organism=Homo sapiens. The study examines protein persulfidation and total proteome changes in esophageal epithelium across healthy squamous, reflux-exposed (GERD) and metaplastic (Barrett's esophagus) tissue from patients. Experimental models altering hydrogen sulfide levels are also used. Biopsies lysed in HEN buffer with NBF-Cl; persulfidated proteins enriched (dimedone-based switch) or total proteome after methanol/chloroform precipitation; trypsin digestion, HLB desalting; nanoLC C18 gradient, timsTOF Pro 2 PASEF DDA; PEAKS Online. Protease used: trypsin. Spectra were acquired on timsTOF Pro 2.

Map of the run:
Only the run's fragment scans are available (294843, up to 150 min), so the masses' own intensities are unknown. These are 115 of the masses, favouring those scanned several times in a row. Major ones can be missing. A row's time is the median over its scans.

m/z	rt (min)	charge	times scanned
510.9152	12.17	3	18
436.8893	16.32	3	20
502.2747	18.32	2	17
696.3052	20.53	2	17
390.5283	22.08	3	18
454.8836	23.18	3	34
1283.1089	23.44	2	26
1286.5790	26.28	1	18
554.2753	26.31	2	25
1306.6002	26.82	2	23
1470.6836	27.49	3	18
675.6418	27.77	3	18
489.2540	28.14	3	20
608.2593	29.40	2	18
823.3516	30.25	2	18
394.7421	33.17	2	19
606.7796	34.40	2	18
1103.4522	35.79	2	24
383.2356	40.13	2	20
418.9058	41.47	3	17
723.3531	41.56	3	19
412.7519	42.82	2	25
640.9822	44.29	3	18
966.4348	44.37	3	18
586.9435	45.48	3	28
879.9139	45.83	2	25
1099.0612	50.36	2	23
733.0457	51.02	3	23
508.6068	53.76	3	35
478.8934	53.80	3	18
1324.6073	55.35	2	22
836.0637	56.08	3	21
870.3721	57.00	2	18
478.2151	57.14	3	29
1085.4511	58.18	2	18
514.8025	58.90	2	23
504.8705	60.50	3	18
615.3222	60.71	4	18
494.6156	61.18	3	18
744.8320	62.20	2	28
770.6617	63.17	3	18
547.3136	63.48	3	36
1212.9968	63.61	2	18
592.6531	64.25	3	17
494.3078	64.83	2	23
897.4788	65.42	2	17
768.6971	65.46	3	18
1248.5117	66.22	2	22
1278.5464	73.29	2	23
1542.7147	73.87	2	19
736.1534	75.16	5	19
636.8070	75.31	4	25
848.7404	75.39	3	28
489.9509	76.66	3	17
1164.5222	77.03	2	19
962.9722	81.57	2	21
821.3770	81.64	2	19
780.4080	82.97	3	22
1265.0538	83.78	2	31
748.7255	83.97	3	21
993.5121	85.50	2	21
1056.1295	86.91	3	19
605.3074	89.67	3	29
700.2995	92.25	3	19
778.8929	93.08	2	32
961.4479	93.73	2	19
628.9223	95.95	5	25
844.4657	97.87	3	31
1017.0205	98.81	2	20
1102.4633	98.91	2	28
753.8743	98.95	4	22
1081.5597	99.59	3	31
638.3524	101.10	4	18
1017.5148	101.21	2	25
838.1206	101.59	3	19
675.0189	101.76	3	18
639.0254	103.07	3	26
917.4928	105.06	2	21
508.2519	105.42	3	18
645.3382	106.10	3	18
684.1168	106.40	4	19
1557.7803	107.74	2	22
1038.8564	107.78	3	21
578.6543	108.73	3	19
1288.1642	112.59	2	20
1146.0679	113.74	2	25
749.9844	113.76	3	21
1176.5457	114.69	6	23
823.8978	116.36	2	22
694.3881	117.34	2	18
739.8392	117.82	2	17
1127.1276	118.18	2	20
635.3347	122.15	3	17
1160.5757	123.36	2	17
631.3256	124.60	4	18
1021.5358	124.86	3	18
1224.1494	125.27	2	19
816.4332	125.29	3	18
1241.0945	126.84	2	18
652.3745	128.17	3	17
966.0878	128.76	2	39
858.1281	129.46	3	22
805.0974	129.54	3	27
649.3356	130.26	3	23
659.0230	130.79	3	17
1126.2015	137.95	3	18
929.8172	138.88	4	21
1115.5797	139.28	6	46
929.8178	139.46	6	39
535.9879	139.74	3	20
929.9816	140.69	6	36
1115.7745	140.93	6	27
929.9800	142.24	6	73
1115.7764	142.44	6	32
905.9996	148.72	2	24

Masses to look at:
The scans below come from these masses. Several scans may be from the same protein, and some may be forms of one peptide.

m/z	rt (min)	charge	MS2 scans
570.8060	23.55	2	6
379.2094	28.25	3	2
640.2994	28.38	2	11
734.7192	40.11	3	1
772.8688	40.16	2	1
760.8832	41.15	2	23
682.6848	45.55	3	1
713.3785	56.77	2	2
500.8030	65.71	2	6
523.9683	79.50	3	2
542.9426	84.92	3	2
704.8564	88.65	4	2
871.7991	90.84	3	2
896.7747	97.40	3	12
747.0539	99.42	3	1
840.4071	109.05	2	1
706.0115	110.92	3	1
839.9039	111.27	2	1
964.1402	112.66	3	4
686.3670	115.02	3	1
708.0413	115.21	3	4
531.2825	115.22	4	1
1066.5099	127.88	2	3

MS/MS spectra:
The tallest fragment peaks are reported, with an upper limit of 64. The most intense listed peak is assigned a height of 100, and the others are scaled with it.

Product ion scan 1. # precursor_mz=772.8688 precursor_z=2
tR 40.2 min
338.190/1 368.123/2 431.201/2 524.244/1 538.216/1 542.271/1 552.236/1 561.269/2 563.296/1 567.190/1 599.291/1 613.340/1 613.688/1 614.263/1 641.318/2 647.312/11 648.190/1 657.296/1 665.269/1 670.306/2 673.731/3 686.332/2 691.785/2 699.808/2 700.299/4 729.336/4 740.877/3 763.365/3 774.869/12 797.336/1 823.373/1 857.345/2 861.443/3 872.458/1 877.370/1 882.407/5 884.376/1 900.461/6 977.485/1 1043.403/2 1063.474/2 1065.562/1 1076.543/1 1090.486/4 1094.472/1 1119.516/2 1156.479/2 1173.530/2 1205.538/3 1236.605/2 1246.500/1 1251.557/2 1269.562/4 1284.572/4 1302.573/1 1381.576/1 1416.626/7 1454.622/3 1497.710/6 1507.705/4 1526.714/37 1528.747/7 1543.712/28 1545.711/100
Candidate sequences:
1. KNPDSQYGELIEK with an aluminium ion in place of three protons (+23.958 Da) (unlocalised) (40%)
2. none of these (60%)
Peak labels:
ion	m/z
b5-18	524.244
b6	670.306
b12^2+	699.808
y12-17^2+	700.299
b9	1043.403
y9	1090.486
b10	1156.479
y10	1205.538
b11-18	1251.557
b11	1269.562
y11-18	1284.572
y11	1302.573
b12-17	1381.576
y12	1416.626

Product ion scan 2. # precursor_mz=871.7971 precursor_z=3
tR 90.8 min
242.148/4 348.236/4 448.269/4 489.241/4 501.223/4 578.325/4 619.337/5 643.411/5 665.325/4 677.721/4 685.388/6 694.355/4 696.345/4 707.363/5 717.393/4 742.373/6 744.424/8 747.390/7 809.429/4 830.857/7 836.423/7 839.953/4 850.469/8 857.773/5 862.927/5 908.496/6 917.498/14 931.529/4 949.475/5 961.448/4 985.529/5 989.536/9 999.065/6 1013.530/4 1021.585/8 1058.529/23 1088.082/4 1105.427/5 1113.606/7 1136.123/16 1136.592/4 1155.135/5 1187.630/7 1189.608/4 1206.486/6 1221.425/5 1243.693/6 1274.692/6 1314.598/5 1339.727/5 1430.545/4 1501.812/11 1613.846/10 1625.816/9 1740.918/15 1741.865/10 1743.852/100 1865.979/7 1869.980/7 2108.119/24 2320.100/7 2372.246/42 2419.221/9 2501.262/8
Candidate sequences:
1. IQTYLQSTKPIIDLYEEM[Oxidation]GKVK (90%)
Peak labels:
ion	m/z
b2	242.148
b4-17	489.241
y5	578.325
b5	619.337
b12-17^2+	685.388
y6	707.363
b6	747.390
y7	836.423
y14^2+	839.953
y19^2+	1136.123
b13	1501.812
y18	2108.119
y20	2372.246

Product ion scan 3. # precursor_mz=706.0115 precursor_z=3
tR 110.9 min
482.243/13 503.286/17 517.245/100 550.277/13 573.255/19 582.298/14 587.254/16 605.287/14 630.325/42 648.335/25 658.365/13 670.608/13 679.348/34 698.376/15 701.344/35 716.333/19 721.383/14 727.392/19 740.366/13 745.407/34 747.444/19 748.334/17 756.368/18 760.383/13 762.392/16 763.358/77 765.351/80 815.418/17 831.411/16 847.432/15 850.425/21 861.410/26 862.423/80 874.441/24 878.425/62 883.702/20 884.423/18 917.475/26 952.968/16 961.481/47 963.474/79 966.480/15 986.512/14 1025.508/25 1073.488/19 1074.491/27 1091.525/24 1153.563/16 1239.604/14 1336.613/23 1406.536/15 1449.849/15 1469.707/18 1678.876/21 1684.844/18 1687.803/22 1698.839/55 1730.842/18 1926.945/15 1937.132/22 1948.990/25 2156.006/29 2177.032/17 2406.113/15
Candidate sequences:
1. YGINTTDIFQTVDLW[Oxidation]EGK (30%)
2. none of these (70%)
Peak labels:
ion	m/z
y8^2+	482.243
y4-18	517.245
y5-18	630.325
y5	648.335
y6	763.358
b7	765.351
a8	850.425
b8-17	861.410
y7	862.423
b8	878.425
y8	963.474
b9	1025.508
y9-17	1074.491
y9	1091.525
b10	1153.563

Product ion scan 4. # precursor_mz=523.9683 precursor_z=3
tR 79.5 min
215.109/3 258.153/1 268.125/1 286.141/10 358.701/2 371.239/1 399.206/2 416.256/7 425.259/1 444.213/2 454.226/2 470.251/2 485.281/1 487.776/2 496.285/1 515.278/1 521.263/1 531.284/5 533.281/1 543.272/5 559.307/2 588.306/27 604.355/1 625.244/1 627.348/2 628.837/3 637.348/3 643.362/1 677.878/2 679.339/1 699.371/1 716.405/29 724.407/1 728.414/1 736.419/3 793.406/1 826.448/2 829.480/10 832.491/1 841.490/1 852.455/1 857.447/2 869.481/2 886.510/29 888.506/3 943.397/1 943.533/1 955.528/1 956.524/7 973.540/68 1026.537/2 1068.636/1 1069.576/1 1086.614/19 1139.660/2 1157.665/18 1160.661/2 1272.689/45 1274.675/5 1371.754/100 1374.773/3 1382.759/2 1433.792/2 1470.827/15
Candidate sequences:
1. VVVDALSGLKGDLAGR (99%)
Peak labels:
ion	m/z
y6-17^2+	286.141
y7^2+	358.701
y4	416.256
y5	531.284
y6	588.306
y14-17^2+	677.878
y7-17	699.371
y7	716.405
y8	829.480
y9-17	869.481
y9	886.510
y10-18	955.528
y10-17	956.524
y10	973.540
y11-18	1068.636
y11	1086.614
y12-18	1139.660
y12	1157.665
y13	1272.689
y14	1371.754
y15	1470.827

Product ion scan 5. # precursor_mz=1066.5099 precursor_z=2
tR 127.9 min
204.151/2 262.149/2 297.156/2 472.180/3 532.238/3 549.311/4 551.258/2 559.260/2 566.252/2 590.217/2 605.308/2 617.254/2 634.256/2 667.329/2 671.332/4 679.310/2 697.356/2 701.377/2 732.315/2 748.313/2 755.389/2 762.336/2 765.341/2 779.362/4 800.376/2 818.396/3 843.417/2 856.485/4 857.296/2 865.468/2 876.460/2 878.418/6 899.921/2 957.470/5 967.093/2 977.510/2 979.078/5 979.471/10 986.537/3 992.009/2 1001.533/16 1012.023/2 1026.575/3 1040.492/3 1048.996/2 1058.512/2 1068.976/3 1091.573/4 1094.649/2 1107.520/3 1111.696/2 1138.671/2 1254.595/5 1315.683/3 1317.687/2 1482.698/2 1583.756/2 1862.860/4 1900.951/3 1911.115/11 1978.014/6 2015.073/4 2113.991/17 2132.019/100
Candidate sequences:
1. YGINTTDIFQTVDLW[Dioxidation]EGK (35%)
2. none of these (65%)
Peak labels:
ion	m/z
b5-17	532.238
b7-17	748.313
y6-17	762.336
b7	765.341
y6	779.362
b8	878.418
y15^2+	899.921
y8	979.471
y9	1107.520
b11	1254.595
y12	1482.698
y13	1583.756
p	2132.019

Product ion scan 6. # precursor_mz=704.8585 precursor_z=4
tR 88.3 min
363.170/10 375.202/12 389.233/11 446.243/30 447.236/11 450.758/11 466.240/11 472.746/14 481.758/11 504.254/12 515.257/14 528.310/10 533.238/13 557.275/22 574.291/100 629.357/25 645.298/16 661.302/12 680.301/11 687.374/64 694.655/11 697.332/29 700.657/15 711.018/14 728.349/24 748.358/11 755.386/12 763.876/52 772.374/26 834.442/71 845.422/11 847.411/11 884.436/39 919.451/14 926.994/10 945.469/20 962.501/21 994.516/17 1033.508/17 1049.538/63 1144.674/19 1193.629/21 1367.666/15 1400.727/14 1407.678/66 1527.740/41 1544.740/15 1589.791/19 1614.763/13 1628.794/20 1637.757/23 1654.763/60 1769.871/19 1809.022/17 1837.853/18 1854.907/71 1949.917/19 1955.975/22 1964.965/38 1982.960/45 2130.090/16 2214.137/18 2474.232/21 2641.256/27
Candidate sequences:
1. KIQASTM[Oxidation]AFKQM[Oxidation]EQISQFLQAAER (99%)
Peak labels:
ion	m/z
y3	375.202
y4	446.243
y8-18^2+	472.746
y8^2+	481.758
b5	528.310
internal-KQM[Oxidation]E	533.238
y5-17	557.275
y5	574.291
b6	629.357
y6	687.374
b13^2+	763.876
y7	834.442
b15^2+	884.436
b16-17^2+	919.451
y8-17	945.469
y8	962.501
b9	994.516
y9	1049.538
b14-17	1637.757
b14	1654.763
b16-17	1837.853
b16	1854.907
b17-18	1964.965
b17	1982.960

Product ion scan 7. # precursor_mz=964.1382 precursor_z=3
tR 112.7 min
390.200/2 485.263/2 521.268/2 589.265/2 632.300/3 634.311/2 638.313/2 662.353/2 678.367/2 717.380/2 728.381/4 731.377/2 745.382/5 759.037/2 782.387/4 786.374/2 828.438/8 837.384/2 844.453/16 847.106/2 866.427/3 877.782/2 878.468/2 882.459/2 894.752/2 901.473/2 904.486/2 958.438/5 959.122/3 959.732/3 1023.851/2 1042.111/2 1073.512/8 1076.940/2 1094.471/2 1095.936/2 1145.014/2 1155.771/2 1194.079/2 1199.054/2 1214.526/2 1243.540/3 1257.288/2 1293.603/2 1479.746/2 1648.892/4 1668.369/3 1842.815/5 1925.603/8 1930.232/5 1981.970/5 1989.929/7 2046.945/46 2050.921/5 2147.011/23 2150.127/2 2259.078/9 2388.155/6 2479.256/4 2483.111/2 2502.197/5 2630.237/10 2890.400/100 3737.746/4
Candidate sequences:
1. LFENQLVGPESIAHIGDVM[Oxidation]FTGTADGR (90%)
Peak labels:
ion	m/z
b3	390.200
b5	632.300
b6	745.382
b7	844.453
b8	901.473
y21^2+	1073.512
y23^2+	1194.079
y19	1989.929
y20	2046.945
y22	2259.078
y25	2630.237
p	2890.400

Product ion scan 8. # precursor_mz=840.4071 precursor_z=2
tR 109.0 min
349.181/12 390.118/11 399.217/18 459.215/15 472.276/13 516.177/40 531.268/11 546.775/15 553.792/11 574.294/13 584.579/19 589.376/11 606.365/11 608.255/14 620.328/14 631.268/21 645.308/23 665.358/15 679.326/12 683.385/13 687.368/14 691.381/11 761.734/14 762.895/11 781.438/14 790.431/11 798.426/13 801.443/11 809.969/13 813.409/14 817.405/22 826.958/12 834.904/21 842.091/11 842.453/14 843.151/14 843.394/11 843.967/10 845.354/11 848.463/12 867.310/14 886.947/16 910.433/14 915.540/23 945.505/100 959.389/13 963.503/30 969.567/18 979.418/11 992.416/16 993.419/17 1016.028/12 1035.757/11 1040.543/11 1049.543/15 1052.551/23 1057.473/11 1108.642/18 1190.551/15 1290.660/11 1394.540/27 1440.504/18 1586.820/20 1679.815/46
Candidate sequences:
1. Q[Deamidated]MEQISQFLQAAER (35%)
2. none of these (65%)
Peak labels:
ion	m/z
y5	574.294
b5	631.268
y6	687.368
y7-17	817.405
b8	993.419
y11	1290.660

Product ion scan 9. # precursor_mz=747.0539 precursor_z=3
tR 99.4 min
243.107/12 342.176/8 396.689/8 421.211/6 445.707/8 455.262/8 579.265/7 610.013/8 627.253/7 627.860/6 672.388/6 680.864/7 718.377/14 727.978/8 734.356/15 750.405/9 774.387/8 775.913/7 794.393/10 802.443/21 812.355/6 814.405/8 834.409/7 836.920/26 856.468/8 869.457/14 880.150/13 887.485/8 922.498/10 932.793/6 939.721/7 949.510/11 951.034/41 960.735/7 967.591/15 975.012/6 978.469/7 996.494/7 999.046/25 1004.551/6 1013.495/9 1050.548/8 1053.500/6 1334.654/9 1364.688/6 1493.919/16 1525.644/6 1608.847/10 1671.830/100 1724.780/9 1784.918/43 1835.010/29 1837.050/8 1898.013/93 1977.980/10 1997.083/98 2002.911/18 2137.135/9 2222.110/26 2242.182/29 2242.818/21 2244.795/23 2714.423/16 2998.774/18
Candidate sequences:
1. NQVIIPLVLSPDRDEDLM[Oxidation]R (60%)
2. none of these (40%)
Peak labels:
ion	m/z
b2	243.107
b3	342.176
b4	455.262
y16^2+	949.510
y17^2+	999.046
y14	1671.830
y15	1784.918
y16	1898.013
y17	1997.083

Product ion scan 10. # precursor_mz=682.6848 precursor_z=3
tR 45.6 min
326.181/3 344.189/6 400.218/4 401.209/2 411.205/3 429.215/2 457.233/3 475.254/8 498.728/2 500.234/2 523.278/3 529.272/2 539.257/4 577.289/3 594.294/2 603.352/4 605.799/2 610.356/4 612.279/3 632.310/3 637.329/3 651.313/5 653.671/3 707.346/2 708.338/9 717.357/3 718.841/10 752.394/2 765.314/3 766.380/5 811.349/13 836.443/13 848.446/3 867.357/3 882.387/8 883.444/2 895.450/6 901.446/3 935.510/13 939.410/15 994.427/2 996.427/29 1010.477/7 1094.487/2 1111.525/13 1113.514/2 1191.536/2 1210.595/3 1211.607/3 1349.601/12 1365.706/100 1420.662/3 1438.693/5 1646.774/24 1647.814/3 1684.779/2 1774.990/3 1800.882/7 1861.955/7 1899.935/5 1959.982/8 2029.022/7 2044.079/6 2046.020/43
Candidate sequences:
1. SPSKPLPEVTDEYKNDVK (99%)
Peak labels:
ion	m/z
b4	400.218
y4-18	457.233
y4	475.254
y5	603.352
y10^2+	605.799
b6	610.356
b12-17^2+	632.310
y17^3+	653.671
y12^2+	718.841
y13-18^2+	766.380
b8	836.443
y7	895.450
b9	935.510
y8	1010.477
y9-17	1094.487
y9	1111.525
y10	1210.595
y10 isotope	1211.607
b16	1800.882
y16	1861.955
b17	1899.935

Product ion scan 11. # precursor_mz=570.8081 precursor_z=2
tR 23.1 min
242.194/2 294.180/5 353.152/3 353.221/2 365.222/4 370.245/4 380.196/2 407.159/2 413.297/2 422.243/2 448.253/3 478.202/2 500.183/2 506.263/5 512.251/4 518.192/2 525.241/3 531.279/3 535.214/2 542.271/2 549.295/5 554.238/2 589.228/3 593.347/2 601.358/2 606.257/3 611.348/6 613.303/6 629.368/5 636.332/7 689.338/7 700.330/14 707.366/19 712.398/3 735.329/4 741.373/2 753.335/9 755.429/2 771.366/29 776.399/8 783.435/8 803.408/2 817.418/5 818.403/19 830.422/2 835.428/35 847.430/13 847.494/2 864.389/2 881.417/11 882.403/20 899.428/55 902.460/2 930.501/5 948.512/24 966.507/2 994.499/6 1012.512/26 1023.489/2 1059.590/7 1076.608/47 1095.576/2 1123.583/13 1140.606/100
Candidate sequences:
1. KIQASTM[Oxidation]AFK (99%)
Peak labels:
ion	m/z
y2	294.180
b3-17	353.221
y3	365.222
b3	370.245
b7-17^2+	380.196
internal-ASTM[Oxidation]	407.159
y4-64	448.253
y4	512.251
b6-18	611.348
y5	613.303
b6	629.368
y6-64	636.332
y6	700.330
b7-64	712.398
y7	771.366
b7	776.399
b8-64	783.435
b8-17	830.422
y8-64	835.428
b8	847.430
y8-18	881.417
y8-17	882.403
y8	899.428
b9-64	930.501
y9-64	948.512
a9	966.507
b9	994.499
y9	1012.512
p	1140.606

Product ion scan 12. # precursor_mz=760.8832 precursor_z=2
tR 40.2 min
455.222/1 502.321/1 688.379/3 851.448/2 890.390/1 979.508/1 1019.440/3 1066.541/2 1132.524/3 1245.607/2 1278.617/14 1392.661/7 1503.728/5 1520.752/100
Candidate sequences:
1. KNPDSQYGELIEK (99%)
Peak labels:
ion	m/z
b4	455.222
y4	502.321
y6	688.379
y7	851.448
b8	890.390
y8	979.508
b9	1019.440
y9	1066.541
b10	1132.524
b11	1245.607
y11	1278.617
y12	1392.661
p	1520.752

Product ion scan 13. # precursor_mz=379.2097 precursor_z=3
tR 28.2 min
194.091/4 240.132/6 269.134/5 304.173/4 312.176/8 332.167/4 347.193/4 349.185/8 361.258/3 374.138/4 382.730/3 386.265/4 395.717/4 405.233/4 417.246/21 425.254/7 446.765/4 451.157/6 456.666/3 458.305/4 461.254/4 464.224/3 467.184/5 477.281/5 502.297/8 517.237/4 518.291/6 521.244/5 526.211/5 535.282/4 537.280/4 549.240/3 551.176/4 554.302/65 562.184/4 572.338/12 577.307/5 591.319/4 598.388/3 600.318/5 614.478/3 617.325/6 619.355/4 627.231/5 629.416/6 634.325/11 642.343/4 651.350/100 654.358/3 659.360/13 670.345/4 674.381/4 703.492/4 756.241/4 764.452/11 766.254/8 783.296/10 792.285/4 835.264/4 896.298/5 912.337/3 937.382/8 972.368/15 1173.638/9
Candidate sequences:
1. DQKLPHLER (98%)
Peak labels:
ion	m/z
y6^2+	382.730
y3	417.246
y7^2+	446.765
y8-17^2+	502.297
y4-17	537.280
y4	554.302
y5-17	634.325
y5	651.350
y6	764.452

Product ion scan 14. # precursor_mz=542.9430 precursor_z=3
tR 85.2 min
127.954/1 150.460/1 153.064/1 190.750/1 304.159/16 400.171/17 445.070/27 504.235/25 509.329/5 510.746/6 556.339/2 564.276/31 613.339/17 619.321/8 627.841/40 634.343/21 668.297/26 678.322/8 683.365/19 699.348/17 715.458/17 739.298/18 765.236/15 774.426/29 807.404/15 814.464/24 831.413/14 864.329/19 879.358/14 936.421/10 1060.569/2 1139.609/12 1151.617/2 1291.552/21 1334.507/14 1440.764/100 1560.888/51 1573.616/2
Candidate sequences:
1. DAWGRLPVDLAEER (90%)
Peak labels:
ion	m/z
y2	304.159
y4	504.235
y11-17^2+	619.321
y11^2+	627.841
b6	699.348
y7	831.413
y12	1440.764

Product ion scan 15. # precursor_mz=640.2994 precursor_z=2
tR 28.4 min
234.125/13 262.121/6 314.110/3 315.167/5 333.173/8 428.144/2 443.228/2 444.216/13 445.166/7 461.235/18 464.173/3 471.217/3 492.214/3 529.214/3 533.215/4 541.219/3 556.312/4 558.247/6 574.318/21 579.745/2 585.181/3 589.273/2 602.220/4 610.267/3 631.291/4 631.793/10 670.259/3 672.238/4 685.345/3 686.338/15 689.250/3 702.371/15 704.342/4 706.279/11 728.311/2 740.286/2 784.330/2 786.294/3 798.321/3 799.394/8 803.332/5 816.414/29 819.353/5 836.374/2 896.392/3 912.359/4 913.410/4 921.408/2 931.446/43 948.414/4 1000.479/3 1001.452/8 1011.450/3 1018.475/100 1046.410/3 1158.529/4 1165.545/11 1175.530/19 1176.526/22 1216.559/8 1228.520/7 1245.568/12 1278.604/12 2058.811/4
Candidate sequences:
1. NFSDNQLQEGK (99%)
Peak labels:
ion	m/z
a2	234.125
b2	262.121
y3-18	315.167
y3	333.173
y4-18	443.228
y4-17	444.216
internal-SDNQ	445.166
y4	461.235
b4	464.173
internal-DNQL	471.217
y5-18	556.312
y5	574.318
p-18^2+	631.291
p-17^2+	631.793
y6-17	685.345
b6-17	689.250
y6	702.371
b6	706.279
y7-17	799.394
y7	816.414
b7	819.353
y8	931.446
y9-18	1000.479
y9-17	1001.452
y9	1018.475
y10	1165.545

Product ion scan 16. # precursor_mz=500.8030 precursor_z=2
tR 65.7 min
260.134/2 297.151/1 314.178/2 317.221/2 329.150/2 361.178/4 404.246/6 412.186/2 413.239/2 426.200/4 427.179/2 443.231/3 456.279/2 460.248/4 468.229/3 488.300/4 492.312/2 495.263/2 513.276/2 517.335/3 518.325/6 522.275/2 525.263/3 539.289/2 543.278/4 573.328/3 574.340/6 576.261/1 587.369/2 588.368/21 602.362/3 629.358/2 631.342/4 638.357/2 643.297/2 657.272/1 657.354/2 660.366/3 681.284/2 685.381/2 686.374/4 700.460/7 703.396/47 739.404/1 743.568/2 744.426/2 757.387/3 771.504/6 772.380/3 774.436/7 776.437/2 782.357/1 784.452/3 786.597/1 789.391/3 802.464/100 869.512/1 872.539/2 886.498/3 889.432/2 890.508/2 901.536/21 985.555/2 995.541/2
Against scan 4, the neutral mass is about 569.29 Da lighter. Shifted by that mass: scan 4's y9 to 317.221 (y3 here), y10 to 404.246 (y4 here), y11 to 517.335 (y5 here), y12 to 588.368 (y6 here), y13 to 703.396 (y7 here).
Candidate sequences:
1. VVVDALSGLK (99%)
Peak labels:
ion	m/z
y3	317.221
y4	404.246
b4	413.239
y5	517.335
y6	588.368
y7-18	685.381
y7-17	686.374
y7	703.396
y8-18	784.452
y8	802.464
y9	901.536

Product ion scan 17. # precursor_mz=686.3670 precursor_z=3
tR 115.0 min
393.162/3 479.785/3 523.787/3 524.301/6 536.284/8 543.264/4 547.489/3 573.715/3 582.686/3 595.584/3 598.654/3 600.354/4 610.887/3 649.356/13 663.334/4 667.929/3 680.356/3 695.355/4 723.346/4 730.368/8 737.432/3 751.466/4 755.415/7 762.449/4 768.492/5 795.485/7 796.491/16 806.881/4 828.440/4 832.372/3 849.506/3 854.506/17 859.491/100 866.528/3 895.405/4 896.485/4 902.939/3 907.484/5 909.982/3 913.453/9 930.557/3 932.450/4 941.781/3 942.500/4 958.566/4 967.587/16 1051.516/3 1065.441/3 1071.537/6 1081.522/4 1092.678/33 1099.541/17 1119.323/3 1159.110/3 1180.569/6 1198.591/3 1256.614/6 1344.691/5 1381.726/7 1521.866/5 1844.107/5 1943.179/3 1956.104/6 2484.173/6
Candidate sequences:
1. EQIKLDEGWVPLEIM[Oxidation]IK (90%)
Peak labels:
ion	m/z
y8^2+	479.785
y5	649.356
p-18^3+	680.356
y6	762.449
y7	859.491
b8	913.453
y8	958.566
a9	1071.537
b9-18	1081.522
b9	1099.541
b10	1198.591
y12-64	1381.726

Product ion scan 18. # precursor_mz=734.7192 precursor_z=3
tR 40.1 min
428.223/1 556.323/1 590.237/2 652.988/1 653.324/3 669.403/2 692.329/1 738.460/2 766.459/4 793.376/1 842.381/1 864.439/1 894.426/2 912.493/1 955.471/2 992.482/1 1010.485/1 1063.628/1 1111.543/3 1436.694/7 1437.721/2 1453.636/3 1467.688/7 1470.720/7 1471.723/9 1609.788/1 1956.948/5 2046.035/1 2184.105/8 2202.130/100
Against scan 10, this peptide measures about 156.10 Da heavier. Shared peaks include scan 10's y8 and y9. Moved by the same mass: scan 10's b4 to 556.323 (b5 here), b6 to 766.459 (b7 here), b16 to 1956.948 (b17 here).
Candidate sequences:
1. RSPSKPLPEVTDEYKNDVK (90%)
Peak labels:
ion	m/z
b4	428.223
b5	556.323
a7	738.460
b7	766.459
b15^2+	864.439
y8-18	992.482
y8	1010.485
y9	1111.543
y12	1436.694
b17	1956.948
y18	2046.035

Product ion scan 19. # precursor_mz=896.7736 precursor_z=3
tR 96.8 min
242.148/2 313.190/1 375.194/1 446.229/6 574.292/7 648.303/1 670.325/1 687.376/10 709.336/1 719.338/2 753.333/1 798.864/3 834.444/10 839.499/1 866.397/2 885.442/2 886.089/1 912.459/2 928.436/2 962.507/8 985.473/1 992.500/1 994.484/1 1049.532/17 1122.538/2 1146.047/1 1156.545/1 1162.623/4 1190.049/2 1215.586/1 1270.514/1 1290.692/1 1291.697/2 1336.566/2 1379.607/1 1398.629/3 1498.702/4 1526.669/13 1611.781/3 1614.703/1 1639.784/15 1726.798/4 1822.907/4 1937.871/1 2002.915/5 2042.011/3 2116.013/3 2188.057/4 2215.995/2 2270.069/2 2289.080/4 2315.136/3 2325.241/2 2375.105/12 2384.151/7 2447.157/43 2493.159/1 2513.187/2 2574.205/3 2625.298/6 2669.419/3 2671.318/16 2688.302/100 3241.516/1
Compared with scan 6, this peptide measures about 128.11 Da lighter. Recurring here: that scan's y3, y5, y6, y7, y8 and y9. Shifted by that mass: that scan's b9 to 866.397 (b8 here), b14 to 1526.669 (b13 here), b16 to 1726.798 (b15 here).
Candidate sequences:
1. IQASTM[Oxidation]AFKQM[Oxidation]EQISQFLQAAER (99%)
Peak labels:
ion	m/z
b2	242.148
b3	313.190
y3	375.194
y4	446.229
y5	574.292
b6	648.303
y6	687.376
b7	719.338
y7	834.444
b8	866.397
y8	962.507
b9	994.484
y9	1049.532
y10	1162.623
y21-17^2+	1215.586
y11	1290.692
y11 isotope	1291.697
b12	1398.629
a13	1498.702
b13	1526.669
a14	1611.781
b14	1639.784
b15	1726.798
y15	1822.907
y18	2188.057
y19	2289.080
y21	2447.157
p	2688.302

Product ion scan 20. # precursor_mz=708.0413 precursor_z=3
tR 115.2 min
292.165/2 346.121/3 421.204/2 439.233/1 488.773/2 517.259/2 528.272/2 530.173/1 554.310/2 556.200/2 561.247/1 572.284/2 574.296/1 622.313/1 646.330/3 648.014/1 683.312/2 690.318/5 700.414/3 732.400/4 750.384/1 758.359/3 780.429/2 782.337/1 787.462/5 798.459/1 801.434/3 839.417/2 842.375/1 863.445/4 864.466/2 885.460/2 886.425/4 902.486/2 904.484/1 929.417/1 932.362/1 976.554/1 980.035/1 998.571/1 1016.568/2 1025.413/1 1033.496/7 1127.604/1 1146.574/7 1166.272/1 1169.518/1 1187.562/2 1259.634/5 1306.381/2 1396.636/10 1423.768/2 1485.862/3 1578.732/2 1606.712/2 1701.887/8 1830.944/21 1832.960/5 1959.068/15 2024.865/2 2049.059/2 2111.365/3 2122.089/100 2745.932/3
Candidate sequences:
1. YKETDLLILFKDDYFAK (99%)
Peak labels:
ion	m/z
b2	292.165
internal-ETD	346.121
b3	421.204
b8^2+	488.773
y8^2+	517.259
y4	528.272
b7	863.445
y7	886.425
b8	976.554
y16^2+	980.035
y8	1033.496
y9	1146.574
y12	1485.862
y14	1701.887
y15	1830.944
y16	1959.068

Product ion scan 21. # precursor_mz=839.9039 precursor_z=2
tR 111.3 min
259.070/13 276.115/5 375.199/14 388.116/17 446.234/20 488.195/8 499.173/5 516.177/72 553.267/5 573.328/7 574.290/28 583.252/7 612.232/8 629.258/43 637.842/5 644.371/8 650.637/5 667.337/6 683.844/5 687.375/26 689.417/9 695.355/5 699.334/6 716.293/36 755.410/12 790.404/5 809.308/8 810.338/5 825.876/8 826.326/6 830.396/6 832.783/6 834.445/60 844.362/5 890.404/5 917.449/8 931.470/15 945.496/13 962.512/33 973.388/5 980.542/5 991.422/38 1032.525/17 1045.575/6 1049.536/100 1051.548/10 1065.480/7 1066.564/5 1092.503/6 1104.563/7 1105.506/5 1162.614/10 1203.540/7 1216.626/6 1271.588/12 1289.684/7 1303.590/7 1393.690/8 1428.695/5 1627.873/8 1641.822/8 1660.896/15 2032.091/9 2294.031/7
Against scan 19, this peptide measures about 1009.51 Da lighter. The peaks in common include scan 19's y3, y4, y5, y6, y7, y8, y9 and y10.
Candidate sequences:
1. QMEQISQFLQAAER (90%)
Peak labels:
ion	m/z
y3	375.199
y4	446.234
y5	574.290
y6	687.375
y7	834.445
y8	962.512
y9-17	1032.525
y9	1049.536
y10	1162.614

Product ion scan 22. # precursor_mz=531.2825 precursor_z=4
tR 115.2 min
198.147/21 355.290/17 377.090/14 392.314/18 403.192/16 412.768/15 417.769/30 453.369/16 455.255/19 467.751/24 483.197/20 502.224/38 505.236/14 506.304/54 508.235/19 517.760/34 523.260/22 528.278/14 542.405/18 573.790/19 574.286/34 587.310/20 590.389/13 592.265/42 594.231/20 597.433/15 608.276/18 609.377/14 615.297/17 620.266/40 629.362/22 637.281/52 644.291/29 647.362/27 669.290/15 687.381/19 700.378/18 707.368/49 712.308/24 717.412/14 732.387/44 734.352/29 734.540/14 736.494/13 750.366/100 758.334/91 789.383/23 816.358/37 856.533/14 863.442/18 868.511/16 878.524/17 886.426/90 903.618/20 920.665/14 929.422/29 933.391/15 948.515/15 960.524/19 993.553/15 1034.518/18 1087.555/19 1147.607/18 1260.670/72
The same neutral mass as scan 20, at another charge and at about the same time. The peaks in common include that scan's b7, y4 and y7.
Candidate sequences:
1. YKETDLLILFKDDYFAK (90%)
Peak labels:
ion	m/z
b3-18	403.192
b4-17	505.236
y4	528.278
y9^2+	573.790
b5	637.281
b6	750.366
y6	758.334
b7	863.442
y7	886.426

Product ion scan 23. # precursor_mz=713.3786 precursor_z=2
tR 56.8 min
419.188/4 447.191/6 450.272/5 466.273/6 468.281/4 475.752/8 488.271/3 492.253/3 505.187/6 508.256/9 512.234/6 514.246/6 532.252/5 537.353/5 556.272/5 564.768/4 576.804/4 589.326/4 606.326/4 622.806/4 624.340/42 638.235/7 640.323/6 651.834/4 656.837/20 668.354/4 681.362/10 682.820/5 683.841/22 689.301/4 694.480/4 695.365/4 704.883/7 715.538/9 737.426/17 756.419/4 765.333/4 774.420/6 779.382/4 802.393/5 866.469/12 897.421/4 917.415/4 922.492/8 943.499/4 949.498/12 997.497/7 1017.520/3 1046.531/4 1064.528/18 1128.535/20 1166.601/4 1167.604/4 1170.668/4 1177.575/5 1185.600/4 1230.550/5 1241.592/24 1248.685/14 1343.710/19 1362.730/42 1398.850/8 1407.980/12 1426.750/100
Candidate sequences:
1. LALDM[Oxidation]EISAYRK (99%)
Peak labels:
ion	m/z
internal-ALDM[Oxidation]	447.191
y3	466.273
y9^2+	564.768
y5-18	606.326
y5	624.340
b11^2+	640.323
y11^2+	656.837
b6	689.301
y6	737.426
b7	802.393
y7	866.469
y8-64	949.498
y9-64	1064.528
y9	1128.535
y10	1241.592

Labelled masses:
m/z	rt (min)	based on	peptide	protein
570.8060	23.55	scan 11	KIQASTM[Oxidation]AFK	TAGLN2
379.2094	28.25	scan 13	DQKLPHLER	GART
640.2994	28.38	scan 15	NFSDNQLQEGK	TAGLN2
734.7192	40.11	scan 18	RSPSKPLPEVTDEYKNDVK	SSB
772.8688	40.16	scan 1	KNPDSQYGELIEK + an aluminium ion in place of three protons (+23.958 Da) (site open) (only a guess)	CMPK1, if the peptide is right
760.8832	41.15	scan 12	KNPDSQYGELIEK	CMPK1
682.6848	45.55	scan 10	SPSKPLPEVTDEYKNDVK	SSB
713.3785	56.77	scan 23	LALDM[Oxidation]EISAYRK	LMNB1
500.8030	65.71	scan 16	VVVDALSGLK	CKMT1A
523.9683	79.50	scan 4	VVVDALSGLKGDLAGR	CKMT1A
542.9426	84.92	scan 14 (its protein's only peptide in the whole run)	DAWGRLPVDLAEER	CDKN2B (rests on one peptide)
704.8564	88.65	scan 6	KIQASTM[Oxidation]AFKQM[Oxidation]EQISQFLQAAER	TAGLN2
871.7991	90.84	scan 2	IQTYLQSTKPIIDLYEEM[Oxidation]GKVK	CMPK1
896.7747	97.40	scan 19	IQASTM[Oxidation]AFKQM[Oxidation]EQISQFLQAAER	TAGLN2
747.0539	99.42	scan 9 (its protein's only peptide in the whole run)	NQVIIPLVLSPDRDEDLM[Oxidation]R (uncertain)	MED8, if the peptide is right (rests on one peptide)
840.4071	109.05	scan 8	Q[Deamidated]MEQISQFLQAAER (only a guess)	TAGLN2, if the peptide is right
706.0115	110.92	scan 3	YGINTTDIFQTVDLW[Oxidation]EGK (only a guess)	TAGLN2, if the peptide is right
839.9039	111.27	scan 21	QMEQISQFLQAAER	TAGLN2
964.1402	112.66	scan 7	LFENQLVGPESIAHIGDVM[Oxidation]FTGTADGR	APMAP
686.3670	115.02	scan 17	EQIKLDEGWVPLEIM[Oxidation]IK	SSB
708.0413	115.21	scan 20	YKETDLLILFKDDYFAK	SSB
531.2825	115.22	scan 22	YKETDLLILFKDDYFAK	SSB
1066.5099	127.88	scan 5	YGINTTDIFQTVDLW[Dioxidation]EGK (only a guess)	TAGLN2, if the peptide is right

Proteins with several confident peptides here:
- Scans 2 and 12: 2 peptides of UMP-CMP kinase (CMPK1, P30085). These scans cover residues 43-55 and 152-173 of its 196 residues. Scan 1 may belong here too.
- Scans 4 and 16: 2 peptides of Creatine kinase U-type, mitochondrial (CKMT1A, P12532). These scans cover residues 190-205 of its 417 residues.
- Scans 6, 11, 15, 19 and 21: 5 peptides of Transgelin-2 (TAGLN2, P37802). These scans cover residues 79-102 and 161-171 of its 199 residues. Scans 3, 5 and 8 may belong here too.
- Scans 10, 17, 18, 20 and 22: 4 peptides of Lupus La protein (SSB, P05455). These scans cover residues 38-54, 91-109 and 175-191 of its 408 residues.